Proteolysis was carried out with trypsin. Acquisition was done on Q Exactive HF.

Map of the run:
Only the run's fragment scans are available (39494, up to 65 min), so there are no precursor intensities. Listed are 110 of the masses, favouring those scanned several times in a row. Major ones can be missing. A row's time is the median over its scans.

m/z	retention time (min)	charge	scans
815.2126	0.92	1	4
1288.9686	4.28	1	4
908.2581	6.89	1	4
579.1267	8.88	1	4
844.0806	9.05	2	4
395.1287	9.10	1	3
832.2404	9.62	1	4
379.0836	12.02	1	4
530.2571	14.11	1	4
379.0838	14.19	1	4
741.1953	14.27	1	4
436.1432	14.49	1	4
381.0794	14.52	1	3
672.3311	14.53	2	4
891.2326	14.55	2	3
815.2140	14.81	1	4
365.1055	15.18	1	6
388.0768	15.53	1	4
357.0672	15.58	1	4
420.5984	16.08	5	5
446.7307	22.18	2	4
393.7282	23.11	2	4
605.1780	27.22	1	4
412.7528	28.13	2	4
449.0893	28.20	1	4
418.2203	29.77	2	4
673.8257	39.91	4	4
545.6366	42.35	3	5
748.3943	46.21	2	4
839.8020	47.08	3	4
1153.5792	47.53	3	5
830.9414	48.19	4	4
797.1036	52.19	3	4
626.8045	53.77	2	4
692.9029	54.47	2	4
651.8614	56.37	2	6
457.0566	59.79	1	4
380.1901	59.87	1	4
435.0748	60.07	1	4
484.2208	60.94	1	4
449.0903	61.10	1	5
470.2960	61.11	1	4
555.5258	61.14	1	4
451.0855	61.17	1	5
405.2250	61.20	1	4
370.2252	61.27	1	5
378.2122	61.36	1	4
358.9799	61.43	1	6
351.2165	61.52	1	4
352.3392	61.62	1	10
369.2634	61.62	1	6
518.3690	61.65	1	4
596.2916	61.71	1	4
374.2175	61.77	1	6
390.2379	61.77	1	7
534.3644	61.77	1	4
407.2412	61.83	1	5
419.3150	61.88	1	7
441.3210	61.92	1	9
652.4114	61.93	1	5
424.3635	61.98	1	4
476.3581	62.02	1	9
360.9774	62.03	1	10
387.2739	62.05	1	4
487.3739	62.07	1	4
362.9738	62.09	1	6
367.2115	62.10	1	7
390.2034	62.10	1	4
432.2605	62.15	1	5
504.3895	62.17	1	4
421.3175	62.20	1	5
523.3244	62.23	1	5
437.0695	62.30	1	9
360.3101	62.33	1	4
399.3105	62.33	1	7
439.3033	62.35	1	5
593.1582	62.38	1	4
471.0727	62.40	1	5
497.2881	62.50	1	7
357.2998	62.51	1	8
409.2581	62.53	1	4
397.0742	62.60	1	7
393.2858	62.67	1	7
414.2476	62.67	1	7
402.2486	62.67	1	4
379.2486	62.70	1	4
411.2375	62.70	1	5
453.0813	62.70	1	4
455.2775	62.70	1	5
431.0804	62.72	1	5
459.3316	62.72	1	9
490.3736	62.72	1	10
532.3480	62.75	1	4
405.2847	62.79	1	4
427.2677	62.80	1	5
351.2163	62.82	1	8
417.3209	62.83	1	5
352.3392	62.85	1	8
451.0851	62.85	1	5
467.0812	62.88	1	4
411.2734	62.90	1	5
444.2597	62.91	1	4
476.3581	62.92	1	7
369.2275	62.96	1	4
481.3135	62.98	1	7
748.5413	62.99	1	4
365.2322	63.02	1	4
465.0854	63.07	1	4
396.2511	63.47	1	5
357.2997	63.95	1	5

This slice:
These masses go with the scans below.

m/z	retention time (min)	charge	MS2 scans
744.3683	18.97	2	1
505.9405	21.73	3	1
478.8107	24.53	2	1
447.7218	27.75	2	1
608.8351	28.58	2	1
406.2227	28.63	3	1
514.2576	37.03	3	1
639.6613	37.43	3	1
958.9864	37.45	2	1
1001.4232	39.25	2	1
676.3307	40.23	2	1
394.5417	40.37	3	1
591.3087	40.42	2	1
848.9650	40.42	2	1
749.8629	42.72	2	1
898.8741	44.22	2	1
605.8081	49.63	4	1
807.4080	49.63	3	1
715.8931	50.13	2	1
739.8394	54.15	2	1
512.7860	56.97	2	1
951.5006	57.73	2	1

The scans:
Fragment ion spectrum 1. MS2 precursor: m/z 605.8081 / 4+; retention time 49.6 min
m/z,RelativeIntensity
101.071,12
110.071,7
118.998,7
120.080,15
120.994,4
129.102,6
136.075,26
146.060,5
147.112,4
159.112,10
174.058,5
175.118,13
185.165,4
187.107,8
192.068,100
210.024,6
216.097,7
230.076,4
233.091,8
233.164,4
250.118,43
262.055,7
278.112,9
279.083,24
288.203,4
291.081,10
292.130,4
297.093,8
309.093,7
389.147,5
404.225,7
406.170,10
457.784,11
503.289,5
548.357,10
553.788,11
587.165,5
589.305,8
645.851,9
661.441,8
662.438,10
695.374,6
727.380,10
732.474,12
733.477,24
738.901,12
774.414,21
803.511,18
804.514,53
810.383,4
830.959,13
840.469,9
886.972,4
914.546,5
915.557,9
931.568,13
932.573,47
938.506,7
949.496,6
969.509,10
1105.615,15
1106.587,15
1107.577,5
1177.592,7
Best candidate: VSDNESQLASVLAHEISHVTQR
Estimated confidence: 0.99
Fragment assignments:
Imm-Q 101.071
Imm-H 110.071
a2 159.112
y1 175.118
b2 187.107
y3 404.225
y4 503.289
y9^2 553.788
y10^2 589.305
y11^2 645.851
y12^2 695.374
y6 727.380
y13^2 738.901
y14^2 774.414
y15^2 830.959
y7 840.469
y17^2 938.506
y8 969.509
y9 1106.587
y10 1177.592
Probable second peptide in the scan: NYQAALFILR (2+), giving b2 278.112, y2 288.203, b3 406.170, y4 548.357, y5 661.441, y6 732.474, y7 803.511, y8 931.568

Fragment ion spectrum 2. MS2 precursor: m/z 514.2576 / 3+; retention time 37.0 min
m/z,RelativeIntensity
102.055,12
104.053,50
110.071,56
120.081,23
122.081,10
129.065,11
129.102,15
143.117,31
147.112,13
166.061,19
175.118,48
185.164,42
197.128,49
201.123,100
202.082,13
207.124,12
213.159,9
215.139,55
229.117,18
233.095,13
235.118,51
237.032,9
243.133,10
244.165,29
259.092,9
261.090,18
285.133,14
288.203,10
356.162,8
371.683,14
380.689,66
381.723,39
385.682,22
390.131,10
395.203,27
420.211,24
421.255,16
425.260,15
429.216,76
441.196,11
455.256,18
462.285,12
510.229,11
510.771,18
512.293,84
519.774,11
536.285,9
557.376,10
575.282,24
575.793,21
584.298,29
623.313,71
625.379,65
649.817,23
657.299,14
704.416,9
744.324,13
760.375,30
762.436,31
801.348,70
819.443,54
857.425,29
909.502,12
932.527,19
Best candidate: ELMEEFHISHLR
Estimated confidence: 0.99
Fragment assignments:
a1 102.055
Imm-M 104.053
Imm-H 110.071
Imm-F 120.081
y1 175.118
a2 215.139
b2 243.133
y2 288.203
b3-H2O 356.162
y6^2 381.723
int MEE 390.131
y3 425.260
y7^2 455.256
y8-H2O^2 510.771
y4 512.293
y8^2 519.774
y9^2 584.298
y5 625.379
y10^2 649.817
y6 762.436
y7 909.502

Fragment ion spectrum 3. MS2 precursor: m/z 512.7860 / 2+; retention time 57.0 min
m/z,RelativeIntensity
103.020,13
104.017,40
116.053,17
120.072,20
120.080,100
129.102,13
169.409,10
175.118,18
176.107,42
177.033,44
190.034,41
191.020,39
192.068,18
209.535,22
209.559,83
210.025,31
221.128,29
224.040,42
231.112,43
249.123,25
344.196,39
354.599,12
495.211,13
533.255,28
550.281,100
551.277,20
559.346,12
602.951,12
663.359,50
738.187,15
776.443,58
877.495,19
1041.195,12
Best candidate: FTLLPMFR
Estimated confidence: 0.99
Fragment assignments:
Imm-F 120.080
y1 175.118
a2 221.128
b2-H2O 231.112
b2 249.123
b3-H2O 344.196
y4-NH3 533.255
y4 550.281
y5 663.359
y6 776.443
y7 877.495

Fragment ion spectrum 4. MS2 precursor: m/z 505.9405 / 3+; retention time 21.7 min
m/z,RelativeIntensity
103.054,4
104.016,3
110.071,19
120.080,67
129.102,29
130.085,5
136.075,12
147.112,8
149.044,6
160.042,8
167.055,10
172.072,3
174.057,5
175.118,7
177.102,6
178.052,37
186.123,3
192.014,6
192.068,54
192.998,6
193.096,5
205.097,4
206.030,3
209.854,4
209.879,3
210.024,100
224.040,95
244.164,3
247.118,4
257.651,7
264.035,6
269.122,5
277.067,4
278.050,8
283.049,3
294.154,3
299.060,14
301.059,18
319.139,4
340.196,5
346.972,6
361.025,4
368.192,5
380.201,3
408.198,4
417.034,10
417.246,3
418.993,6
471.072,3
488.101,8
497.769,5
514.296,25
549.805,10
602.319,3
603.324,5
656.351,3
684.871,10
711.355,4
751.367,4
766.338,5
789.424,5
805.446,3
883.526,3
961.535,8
Best candidate: FGNVHGVYKPGNVK
Estimated confidence: 0.99
Fragment assignments:
Imm-H 110.071
Imm-F 120.080
y1-H2O 129.102
y1-NH3 130.085
Imm-Y 136.075
y1 147.112
a2 177.102
b2 205.097
y5^2 257.651
int PGN 269.122
int VHG 294.154
b3 319.139
int PGNV 368.192
int GNVH 408.198
y4 417.246
y5 514.296
y10^2 549.805
y13^2 684.871
b7 711.355
y7 805.446
y9 961.535

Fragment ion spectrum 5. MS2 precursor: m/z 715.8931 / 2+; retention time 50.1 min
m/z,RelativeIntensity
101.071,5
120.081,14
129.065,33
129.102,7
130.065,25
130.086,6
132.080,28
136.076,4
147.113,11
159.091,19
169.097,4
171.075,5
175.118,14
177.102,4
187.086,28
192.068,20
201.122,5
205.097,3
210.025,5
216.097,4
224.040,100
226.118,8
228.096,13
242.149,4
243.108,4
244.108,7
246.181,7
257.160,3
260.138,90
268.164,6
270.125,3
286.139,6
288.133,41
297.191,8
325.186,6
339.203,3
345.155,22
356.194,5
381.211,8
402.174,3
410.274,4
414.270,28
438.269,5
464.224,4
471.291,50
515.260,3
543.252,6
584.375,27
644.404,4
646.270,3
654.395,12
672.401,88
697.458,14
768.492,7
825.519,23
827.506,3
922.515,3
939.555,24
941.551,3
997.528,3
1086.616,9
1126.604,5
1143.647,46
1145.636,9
Best candidate: TWGFNGALLGPAVK
Estimated confidence: 0.99
Fragment assignments:
int GA-CO 101.071
Imm-F 120.081
int GA 129.065
y1-H2O 129.102
y1-NH3 130.086
y1 147.113
Imm-W 159.091
int PA 169.097
int GF-CO 177.102
int GF 205.097
int GPA 226.118
int GAL 242.149
int NGA 243.108
int WG 244.108
y2 246.181
a2 260.138
int LGP 268.164
b2-H2O 270.125
b2 288.133
int GPAV 325.186
int LGPA 339.203
b3 345.155
int NGAL 356.194
y4 414.270
y5 471.291
y6 584.375
y7 697.458
y8 768.492
y9 825.519
y10 939.555
y12 1143.647

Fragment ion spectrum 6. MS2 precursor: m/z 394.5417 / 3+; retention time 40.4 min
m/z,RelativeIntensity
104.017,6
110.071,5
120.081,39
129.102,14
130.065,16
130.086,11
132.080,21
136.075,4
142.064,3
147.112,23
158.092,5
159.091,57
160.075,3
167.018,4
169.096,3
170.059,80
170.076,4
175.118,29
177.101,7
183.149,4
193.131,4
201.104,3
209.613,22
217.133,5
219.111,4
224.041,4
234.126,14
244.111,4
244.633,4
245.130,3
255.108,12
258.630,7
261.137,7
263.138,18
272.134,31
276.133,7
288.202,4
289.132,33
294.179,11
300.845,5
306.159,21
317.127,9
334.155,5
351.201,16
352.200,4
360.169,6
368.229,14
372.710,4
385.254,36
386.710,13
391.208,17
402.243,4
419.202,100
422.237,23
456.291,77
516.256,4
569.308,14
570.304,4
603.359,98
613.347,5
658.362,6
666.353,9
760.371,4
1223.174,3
Best candidate: DRFPPFAGFK
Estimated confidence: 0.99
Fragment assignments:
Imm-F 120.081
y1-H2O 129.102
y1-NH3 130.086
y1 147.112
b2-NH3 255.108
b4^2 258.630
b2 272.134
int FAG 276.133
y2 294.179
y3 351.201
a3 391.208
b3 419.202
y4 422.237
b4 516.256
y5 569.308
y6 666.353
b6 760.371

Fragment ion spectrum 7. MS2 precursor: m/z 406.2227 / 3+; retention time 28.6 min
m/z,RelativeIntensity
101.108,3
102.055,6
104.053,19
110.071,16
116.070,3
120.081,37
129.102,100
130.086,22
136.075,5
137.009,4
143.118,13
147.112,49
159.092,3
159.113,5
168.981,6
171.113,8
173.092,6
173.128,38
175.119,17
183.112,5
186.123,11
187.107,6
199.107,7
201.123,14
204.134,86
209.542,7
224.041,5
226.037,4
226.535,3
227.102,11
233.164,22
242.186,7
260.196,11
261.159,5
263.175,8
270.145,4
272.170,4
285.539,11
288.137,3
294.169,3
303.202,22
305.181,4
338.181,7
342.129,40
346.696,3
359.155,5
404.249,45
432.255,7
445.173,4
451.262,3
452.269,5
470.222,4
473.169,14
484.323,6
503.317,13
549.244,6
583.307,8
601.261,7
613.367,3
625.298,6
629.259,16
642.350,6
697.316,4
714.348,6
Best candidate: IKPEDMVTVGK
Estimated confidence: 0.90
Fragment assignments:
Imm-K 101.108
Imm-E 102.055
Imm-M 104.053
y1-H2O 129.102
y1-NH3 130.086
y1 147.112
y2-H2O 186.123
y2-NH3 187.107
y2 204.134
b2 242.186
y3 303.202
int PED 342.129
y4 404.249
int KPED 470.222
int PEDM 473.169
y5 503.317
b5 583.307
b6-NH3 697.316
b6 714.348

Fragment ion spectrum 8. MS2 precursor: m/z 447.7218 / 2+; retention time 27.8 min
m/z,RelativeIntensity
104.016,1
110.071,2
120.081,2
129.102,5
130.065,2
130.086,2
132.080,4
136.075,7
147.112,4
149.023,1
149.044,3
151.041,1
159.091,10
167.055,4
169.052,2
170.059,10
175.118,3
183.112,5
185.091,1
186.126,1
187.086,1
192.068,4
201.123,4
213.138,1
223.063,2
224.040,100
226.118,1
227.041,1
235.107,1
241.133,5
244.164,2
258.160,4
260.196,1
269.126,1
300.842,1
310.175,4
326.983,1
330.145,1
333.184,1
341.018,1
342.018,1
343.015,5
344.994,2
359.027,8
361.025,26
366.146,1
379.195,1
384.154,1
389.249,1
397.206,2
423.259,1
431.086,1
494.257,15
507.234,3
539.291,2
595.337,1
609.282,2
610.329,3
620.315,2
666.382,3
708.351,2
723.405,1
Best candidate: WVDPSYK
Estimated confidence: 0.99
Fragment assignments:
y1-H2O 129.102
y1-NH3 130.086
Imm-Y 136.075
y1 147.112
Imm-W 159.091
a2 258.160
y2 310.175
y3-H2O 379.195
y3 397.206
y4 494.257
y5 609.282
y6 708.351

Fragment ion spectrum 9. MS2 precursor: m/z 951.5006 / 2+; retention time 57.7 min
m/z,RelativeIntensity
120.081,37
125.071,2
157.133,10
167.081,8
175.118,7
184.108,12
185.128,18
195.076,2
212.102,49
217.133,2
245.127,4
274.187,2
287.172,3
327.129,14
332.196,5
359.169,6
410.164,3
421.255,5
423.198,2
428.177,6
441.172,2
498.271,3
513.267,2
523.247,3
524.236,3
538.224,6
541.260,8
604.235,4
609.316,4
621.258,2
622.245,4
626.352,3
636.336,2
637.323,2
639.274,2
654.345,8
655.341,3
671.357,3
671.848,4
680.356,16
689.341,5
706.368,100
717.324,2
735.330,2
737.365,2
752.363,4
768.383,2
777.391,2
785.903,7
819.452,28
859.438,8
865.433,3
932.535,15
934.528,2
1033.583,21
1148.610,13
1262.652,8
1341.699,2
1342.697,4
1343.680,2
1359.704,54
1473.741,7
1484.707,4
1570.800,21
Best candidate: ALFPNPNDTLLPGMFVR
Estimated confidence: 0.99
Fragment assignments:
Imm-F 120.081
a2 157.133
y1 175.118
int PN-CO 184.108
b2 185.128
int PN 212.102
int FP-CO 217.133
int FP 245.127
y2 274.187
int PND 327.129
b3 332.196
int FPN 359.169
y3 421.255
int PNPN 423.198
int PNDT 428.177
int NPND 441.172
int PNPND 538.224
int PNDTL 541.260
y5 609.316
int PNPNDT 639.274
int PNDTLL 654.345
y12-H2O^2 671.357
y12-NH3^2 671.848
y12^2 680.356
y6-NH3 689.341
y6 706.368
y14-NH3^2 777.391
y14^2 785.903
y7 819.452
y15^2 859.438
y8 932.535
y9 1033.583
y10 1148.610
y11 1262.652
y12-H2O 1341.699
y12-H2O+i 1342.697
y12 1359.704
y13 1473.741
y14 1570.800

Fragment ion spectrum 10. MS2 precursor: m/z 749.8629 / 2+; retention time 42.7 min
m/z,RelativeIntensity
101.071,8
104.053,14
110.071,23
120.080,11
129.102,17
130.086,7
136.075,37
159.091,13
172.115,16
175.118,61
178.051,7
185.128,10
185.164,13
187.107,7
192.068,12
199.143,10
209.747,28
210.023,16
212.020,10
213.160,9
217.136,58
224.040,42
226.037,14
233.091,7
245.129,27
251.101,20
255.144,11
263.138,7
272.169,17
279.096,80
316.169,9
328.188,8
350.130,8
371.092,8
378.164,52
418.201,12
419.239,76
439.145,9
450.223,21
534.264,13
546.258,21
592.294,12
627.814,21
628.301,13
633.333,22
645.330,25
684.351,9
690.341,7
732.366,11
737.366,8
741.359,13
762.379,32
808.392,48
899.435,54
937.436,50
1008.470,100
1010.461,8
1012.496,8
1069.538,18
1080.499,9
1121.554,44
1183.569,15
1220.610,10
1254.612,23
Best candidate: YDVLAEYVQQDR
Estimated confidence: 0.99
Fragment assignments:
Imm-Q 101.071
Imm-Y 136.075
y1 175.118
int LA 185.128
int VL-CO 185.164
int VL 213.160
a2 251.101
int YV 263.138
b2 279.096
int DVL 328.188
b3 378.164
y3 418.201
y4 546.258
y5-NH3 628.301
y5 645.330
y6 808.392
y7 937.436
y8 1008.470
y9 1121.554

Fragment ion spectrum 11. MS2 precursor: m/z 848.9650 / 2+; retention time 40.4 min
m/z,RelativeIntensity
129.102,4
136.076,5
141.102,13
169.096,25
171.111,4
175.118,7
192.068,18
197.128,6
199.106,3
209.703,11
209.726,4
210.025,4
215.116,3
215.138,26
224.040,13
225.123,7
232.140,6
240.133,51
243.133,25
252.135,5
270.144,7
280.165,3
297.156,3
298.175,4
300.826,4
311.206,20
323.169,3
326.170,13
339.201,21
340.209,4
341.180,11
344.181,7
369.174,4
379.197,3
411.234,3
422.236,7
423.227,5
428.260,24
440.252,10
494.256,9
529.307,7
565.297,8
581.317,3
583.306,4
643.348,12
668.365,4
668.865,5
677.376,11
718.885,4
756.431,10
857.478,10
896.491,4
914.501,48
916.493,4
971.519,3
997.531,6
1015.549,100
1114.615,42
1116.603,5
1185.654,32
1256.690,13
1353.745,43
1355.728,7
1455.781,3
Best candidate: ELTPAAVTGTLNTPVGR
Estimated confidence: 0.99
Fragment assignments:
int PA-CO 141.102
int PA 169.096
int AV 171.111
y1 175.118
int PV 197.128
int TP 199.106
y2-NH3 215.116
a2 215.138
b2-H2O 225.123
y2 232.140
int PAA 240.133
b2 243.133
int TPA-H2O 252.135
int TPA 270.144
int TPV-H2O 280.165
int TPV 298.175
b3-H2O 326.170
int PAAV 339.201
int TPAA 341.180
b3 344.181
y4-NH3 411.234
y4 428.260
int PAAVT 440.252
b5-H2O 494.256
y5 529.307
b6-H2O 565.297
b6 583.306
y6 643.348
y14-H2O^2 668.365
y14-NH3^2 668.865
y14^2 677.376
y7 756.431
y8 857.478
y9-H2O 896.491
y9 914.501
y10-H2O 997.531
y10 1015.549
y11 1114.615
y12 1185.654
y13 1256.690
y14 1353.745

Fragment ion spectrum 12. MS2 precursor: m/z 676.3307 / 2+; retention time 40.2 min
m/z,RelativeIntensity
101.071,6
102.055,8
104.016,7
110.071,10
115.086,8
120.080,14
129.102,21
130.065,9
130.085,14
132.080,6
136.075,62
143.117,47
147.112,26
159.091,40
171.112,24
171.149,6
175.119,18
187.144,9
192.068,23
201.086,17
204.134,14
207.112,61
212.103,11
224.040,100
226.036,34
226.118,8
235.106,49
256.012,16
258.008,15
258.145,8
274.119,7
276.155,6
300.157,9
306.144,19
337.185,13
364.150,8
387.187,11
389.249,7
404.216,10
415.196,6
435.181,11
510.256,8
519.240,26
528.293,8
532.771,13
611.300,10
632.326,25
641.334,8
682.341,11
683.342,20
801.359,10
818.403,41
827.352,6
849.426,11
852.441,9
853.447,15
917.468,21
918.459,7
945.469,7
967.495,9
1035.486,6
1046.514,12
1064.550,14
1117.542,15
Best candidate: AYAEVWLDQEK
Estimated confidence: 0.99
Fragment assignments:
Imm-Q 101.071
Imm-E 102.055
y1-H2O 129.102
y1-NH3 130.085
Imm-Y 136.075
y1 147.112
Imm-W 159.091
int AE 201.086
a2 207.112
b2 235.106
y2-H2O 258.145
y2 276.155
int AEV 300.157
b3 306.144
int YAE 364.150
y3-NH3 387.187
y3 404.216
int EVW 415.196
b4 435.181
y4 519.240
y5 632.326
y6 818.403
y7 917.468
y8 1046.514
y9 1117.542

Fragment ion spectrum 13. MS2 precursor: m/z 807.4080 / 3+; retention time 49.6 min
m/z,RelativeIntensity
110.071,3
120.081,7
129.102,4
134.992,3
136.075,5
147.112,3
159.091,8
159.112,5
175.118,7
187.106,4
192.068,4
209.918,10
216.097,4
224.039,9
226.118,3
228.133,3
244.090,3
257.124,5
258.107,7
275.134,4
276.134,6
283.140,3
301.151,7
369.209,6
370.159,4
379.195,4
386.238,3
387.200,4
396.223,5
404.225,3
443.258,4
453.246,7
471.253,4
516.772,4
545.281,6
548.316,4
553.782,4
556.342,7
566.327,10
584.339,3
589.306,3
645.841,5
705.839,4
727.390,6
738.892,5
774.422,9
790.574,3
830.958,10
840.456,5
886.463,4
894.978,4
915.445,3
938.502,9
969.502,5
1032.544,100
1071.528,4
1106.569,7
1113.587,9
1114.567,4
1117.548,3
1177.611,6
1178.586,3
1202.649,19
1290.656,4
The same neutral mass as scan 1, in a different charge state and at about the same time. Shared peaks include scan 1's y9^2, y10, y10^2, y11^2, y13^2, y14^2, y15^2 and y17^2.
Best candidate: VSDNESQLASVLAHEISHVTQR
Estimated confidence: 0.99
Fragment assignments:
Imm-H 110.071
a2 159.112
y1 175.118
b2 187.106
y3-NH3 387.200
y3 404.225
y9-NH3^2 545.281
y9^2 553.782
y10^2 589.306
y11^2 645.841
y6 727.390
y13^2 738.892
y14^2 774.422
y15^2 830.958
y7 840.456
y16-NH3^2 886.463
y16^2 894.978
y17^2 938.502
y8 969.502
y9 1106.569
b21-H2O^2 1114.567
y20^2 1117.548
y10 1177.611

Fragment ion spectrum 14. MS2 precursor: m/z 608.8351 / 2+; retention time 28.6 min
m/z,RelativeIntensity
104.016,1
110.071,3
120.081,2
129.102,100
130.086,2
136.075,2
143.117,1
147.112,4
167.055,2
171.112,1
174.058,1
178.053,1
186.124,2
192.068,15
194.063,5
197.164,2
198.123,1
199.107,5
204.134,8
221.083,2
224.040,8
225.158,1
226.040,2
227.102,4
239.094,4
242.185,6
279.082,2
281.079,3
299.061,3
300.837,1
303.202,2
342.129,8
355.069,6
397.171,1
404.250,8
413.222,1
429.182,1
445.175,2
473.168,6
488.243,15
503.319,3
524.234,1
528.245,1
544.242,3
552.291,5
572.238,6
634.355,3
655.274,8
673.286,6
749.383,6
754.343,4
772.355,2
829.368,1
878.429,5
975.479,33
The same neutral mass as scan 7, at another charge and at about the same time. Shared peaks include scan 7's b2, y1, y2, y3, y4 and y5.
Best candidate: IKPEDMVTVGK
Estimated confidence: 0.99
Fragment assignments:
y1-H2O 129.102
y1-NH3 130.086
y1 147.112
y2-H2O 186.124
y2 204.134
b2-NH3 225.158
b2 242.185
y3 303.202
int PED 342.129
y4 404.250
int PEDM 473.168
y9^2 488.243
y5 503.319
y10^2 552.291
int PEDMV 572.238
y6 634.355
int PEDMVT 673.286
y7 749.383
y8 878.429
y9 975.479

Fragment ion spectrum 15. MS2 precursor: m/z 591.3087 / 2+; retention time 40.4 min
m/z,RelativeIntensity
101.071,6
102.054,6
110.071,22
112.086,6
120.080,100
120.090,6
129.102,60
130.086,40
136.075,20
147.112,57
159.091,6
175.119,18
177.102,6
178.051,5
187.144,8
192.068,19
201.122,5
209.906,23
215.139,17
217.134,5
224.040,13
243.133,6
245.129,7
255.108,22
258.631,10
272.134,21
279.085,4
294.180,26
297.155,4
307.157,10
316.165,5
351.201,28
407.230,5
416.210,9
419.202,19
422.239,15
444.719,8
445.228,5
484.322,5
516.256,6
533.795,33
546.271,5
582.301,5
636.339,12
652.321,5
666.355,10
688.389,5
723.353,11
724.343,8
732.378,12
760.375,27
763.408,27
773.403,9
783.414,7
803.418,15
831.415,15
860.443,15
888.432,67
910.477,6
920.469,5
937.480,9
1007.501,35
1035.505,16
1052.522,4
The same neutral mass as scan 6, in a different charge state and at about the same time. Recurring here: that scan's b3, b4, b6, y1, y2, y3, y4 and y6.
Best candidate: DRFPPFAGFK
Estimated confidence: 0.99
Fragment assignments:
Imm-R-NH3 112.086
Imm-F 120.080
y1-H2O 129.102
y1-NH3 130.086
y1 147.112
int FP-CO 217.134
int FP 245.129
b2-NH3 255.108
b2 272.134
y2 294.180
b5^2 307.157
int PFA 316.165
y3 351.201
b7^2 416.210
b3 419.202
y4 422.239
b8^2 444.719
b4 516.256
y9^2 533.795
precursor-H2O^2 582.301
y6 666.355
a6 732.378
b6 760.375
y7 763.408
a7 803.418
b7 831.415
a8 860.443
b8 888.432
y8 910.477
a9 1007.501
b9 1035.505

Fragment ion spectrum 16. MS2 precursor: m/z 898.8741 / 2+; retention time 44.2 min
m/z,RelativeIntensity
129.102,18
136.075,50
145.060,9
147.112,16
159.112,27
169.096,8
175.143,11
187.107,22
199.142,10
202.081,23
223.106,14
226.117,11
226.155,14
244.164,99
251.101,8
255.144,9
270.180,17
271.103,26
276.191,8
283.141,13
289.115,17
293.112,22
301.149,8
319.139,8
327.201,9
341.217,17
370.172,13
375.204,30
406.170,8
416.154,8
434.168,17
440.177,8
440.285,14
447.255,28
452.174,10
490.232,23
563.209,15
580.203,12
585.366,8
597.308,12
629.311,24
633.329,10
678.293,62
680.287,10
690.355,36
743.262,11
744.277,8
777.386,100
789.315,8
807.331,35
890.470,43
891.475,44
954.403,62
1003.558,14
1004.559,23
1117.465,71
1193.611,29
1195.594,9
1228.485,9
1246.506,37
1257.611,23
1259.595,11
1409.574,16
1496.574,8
Best candidate: VSGGSYEYFEGMDMPK
Estimated confidence: 0.90
Fragment assignments:
y1-H2O 129.102
Imm-Y 136.075
int SG 145.060
y1 147.112
a2 159.112
b2-H2O 169.096
b2 187.107
int SGG 202.081
int SY-CO 223.106
b3-H2O 226.117
y2-H2O 226.155
y2 244.164
int SY 251.101
b4-H2O 283.141
int SGGS 289.115
int YE 293.112
b4 301.149
b5-H2O 370.172
y3 375.204
int EYF 440.177
y4 490.232
y6 678.293
b7 680.287
y7 807.331
y8 954.403
y9 1117.465
y10-H2O 1228.485
y10 1246.506
y11 1409.574

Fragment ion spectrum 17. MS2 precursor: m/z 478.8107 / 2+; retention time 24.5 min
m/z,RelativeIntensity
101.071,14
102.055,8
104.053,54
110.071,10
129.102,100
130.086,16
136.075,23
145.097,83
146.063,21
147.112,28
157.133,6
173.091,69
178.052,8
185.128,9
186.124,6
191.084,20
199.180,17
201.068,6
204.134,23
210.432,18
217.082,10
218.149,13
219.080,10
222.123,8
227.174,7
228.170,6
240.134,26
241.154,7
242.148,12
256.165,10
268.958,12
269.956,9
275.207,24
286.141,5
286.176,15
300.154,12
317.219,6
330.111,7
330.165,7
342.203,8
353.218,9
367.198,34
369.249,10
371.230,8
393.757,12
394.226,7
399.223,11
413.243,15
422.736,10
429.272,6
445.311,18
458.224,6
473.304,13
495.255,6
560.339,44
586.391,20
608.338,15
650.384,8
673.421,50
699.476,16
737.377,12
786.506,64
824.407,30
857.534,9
Best candidate: EKIIAAIAK
Estimated confidence: 0.90
Fragment assignments:
a1 102.055
y1-H2O 129.102
y1-NH3 130.086
y1 147.112
y2 218.149
b2-H2O 240.134
b3-H2O 353.218
b3 371.230
y5 473.304
y6 586.391
y7 699.476
Probable second peptide in the scan: MSELQYGK (2+), giving y2 204.134, b2 219.080, y3 367.198, y4 495.255, y5 608.338, y6 737.377, y7 824.407

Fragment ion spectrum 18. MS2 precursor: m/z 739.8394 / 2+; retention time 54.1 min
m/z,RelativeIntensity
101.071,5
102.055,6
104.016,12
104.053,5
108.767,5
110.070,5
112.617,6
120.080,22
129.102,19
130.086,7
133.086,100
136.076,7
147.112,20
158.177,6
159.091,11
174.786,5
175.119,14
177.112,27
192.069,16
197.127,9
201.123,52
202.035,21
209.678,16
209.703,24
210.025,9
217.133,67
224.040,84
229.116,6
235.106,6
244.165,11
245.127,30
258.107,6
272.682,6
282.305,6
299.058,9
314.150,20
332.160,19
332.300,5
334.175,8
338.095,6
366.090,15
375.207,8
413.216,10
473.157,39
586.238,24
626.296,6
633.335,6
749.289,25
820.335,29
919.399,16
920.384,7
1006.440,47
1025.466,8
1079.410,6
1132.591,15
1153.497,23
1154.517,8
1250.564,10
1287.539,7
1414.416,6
Best candidate: unidentified

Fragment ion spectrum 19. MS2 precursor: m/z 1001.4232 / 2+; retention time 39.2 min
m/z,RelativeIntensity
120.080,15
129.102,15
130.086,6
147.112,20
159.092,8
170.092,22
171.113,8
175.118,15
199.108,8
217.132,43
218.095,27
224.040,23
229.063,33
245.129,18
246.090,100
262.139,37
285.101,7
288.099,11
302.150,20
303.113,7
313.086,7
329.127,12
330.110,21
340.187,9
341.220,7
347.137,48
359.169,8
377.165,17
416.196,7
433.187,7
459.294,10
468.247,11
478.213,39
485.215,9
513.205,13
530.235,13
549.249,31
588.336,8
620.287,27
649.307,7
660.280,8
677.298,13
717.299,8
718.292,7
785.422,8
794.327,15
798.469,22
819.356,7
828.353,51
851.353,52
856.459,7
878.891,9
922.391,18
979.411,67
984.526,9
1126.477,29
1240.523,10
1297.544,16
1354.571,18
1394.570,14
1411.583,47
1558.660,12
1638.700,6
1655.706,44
Best candidate: NMTPFGGGNFGAGC[+71.0371]AATDDK
Estimated confidence: 0.90
Fragment assignments:
Imm-F 120.080
y1-H2O 129.102
y1-NH3 130.086
y1 147.112
int TP-CO 171.113
int TP 199.108
int PF-CO 217.132
a2 218.095
b2-NH3 229.063
int PF 245.129
b2 246.090
y2 262.139
int PFG 302.150
int AGC[+71.0371] 303.113
b3-H2O 329.127
b3-NH3 330.110
b3 347.137
int PFGG 359.169
y3 377.165
y4 478.213
int PFGGGN 530.235
y5 549.249
y6 620.287
y7 794.327
y17-H2O^2 819.356
y17^2 828.353
y8 851.353
y9 922.391
y10 979.411
y11 1126.477
y12 1240.523
y13 1297.544
y14 1354.571
y15-NH3 1394.570
y15 1411.583
y16 1558.660
y17 1655.706

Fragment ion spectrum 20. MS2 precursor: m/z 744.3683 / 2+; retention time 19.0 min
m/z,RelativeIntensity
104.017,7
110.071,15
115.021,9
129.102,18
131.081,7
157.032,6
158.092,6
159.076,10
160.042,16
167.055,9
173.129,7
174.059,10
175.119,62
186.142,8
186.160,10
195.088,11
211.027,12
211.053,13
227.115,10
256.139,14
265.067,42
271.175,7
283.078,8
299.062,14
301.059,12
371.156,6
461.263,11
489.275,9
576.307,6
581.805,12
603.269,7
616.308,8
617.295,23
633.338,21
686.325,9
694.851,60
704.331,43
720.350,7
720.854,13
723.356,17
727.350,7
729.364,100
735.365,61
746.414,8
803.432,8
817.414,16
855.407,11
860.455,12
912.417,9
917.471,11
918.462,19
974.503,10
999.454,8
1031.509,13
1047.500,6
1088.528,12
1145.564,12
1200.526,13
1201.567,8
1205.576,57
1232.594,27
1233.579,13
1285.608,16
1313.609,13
Best candidate: no peptide assigned

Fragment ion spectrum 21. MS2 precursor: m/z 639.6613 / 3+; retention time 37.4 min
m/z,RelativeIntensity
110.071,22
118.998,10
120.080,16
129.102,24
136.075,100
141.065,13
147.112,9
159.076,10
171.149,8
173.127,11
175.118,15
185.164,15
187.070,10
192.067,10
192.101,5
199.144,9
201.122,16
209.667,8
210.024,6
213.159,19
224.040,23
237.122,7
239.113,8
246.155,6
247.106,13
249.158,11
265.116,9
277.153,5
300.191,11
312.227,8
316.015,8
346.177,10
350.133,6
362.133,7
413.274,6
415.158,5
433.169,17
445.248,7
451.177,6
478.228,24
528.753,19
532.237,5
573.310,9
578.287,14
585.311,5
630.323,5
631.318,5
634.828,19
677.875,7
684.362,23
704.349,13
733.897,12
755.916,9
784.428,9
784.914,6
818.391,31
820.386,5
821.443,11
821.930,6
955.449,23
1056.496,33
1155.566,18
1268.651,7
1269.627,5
Best candidate: ADYTVVIVTHNMQQAAR
Estimated confidence: 0.99
Fragment assignments:
Imm-H 110.071
Imm-Y 136.075
a2 159.076
int VV-CO 171.149
int TV-CO 173.127
y1 175.118
int VI-CO 185.164
b2 187.070
int VV 199.144
int TV 201.122
int VI 213.159
int YT-CO 237.122
int TH 239.113
y2 246.155
int YT-H2O 247.106
int YT 265.116
int TVV 300.191
int VVI 312.227
b3 350.133
int TVVI 413.274
b4-H2O 433.169
y4 445.248
b4 451.177
y8^2 478.228
y9^2 528.753
b5-H2O 532.237
y5 573.310
y10^2 578.287
y11^2 634.828
y12^2 684.362
y6 704.349
y13^2 733.897
y7 818.391
y8 955.449
y9 1056.496
y10 1155.566
y11 1268.651

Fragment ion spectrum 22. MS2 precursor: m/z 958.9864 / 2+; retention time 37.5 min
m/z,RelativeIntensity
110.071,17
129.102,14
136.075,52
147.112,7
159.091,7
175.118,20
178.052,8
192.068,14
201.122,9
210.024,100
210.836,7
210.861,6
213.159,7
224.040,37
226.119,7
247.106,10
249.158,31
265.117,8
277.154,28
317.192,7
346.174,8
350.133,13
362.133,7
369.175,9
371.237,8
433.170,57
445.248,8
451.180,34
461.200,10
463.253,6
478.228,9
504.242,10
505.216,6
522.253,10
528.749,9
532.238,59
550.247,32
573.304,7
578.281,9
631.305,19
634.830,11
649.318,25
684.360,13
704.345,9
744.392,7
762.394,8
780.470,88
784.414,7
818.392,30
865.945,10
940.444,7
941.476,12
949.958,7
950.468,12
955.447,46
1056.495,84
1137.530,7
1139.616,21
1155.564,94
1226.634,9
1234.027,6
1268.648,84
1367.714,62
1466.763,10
Same neutral mass as scan 21, in a different charge state and at about the same time. Shared peaks include that scan's y8^2, y9, y9^2, y10, y10^2, y11, y11^2 and y12^2.
Best candidate: ADYTVVIVTHNMQQAAR
Estimated confidence: 0.99
Fragment assignments:
Imm-H 110.071
Imm-Y 136.075
y1 175.118
int TV 201.122
int VI 213.159
int YT-H2O 247.106
int YT 265.117
y3 317.192
b3 350.133
b4-H2O 433.170
y4 445.248
b4 451.180
int YTVV 463.253
y8^2 478.228
a5 522.253
y9^2 528.749
b5-H2O 532.238
b5 550.247
y5 573.304
y10^2 578.281
b6-H2O 631.305
y11^2 634.830
b6 649.318
y12^2 684.360
y6 704.345
b7-H2O 744.392
b7 762.394
y14^2 784.414
y7 818.392
y15^2 865.945
precursor-NH3^2 950.468
y8 955.447
y9 1056.495
y10 1155.564
y11 1268.648
y12 1367.714
y13 1466.763

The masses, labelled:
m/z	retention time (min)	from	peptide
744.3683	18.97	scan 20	unassigned
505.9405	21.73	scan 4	FGNVHGVYKPGNVK
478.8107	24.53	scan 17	EKIIAAIAK
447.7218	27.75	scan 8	WVDPSYK
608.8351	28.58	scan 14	IKPEDMVTVGK
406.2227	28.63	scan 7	IKPEDMVTVGK
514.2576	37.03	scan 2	ELMEEFHISHLR
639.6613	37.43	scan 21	ADYTVVIVTHNMQQAAR
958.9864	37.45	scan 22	ADYTVVIVTHNMQQAAR
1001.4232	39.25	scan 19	NMTPFGGGNFGAGC[+71.0371]AATDDK
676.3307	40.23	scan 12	AYAEVWLDQEK
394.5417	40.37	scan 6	DRFPPFAGFK
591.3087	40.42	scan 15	DRFPPFAGFK
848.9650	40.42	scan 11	ELTPAAVTGTLNTPVGR
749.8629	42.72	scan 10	YDVLAEYVQQDR
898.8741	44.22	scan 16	VSGGSYEYFEGMDMPK
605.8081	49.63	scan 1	VSDNESQLASVLAHEISHVTQR
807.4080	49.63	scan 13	VSDNESQLASVLAHEISHVTQR
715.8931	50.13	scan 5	TWGFNGALLGPAVK
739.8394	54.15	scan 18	unassigned
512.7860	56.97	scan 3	FTLLPMFR
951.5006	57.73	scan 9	ALFPNPNDTLLPGMFVR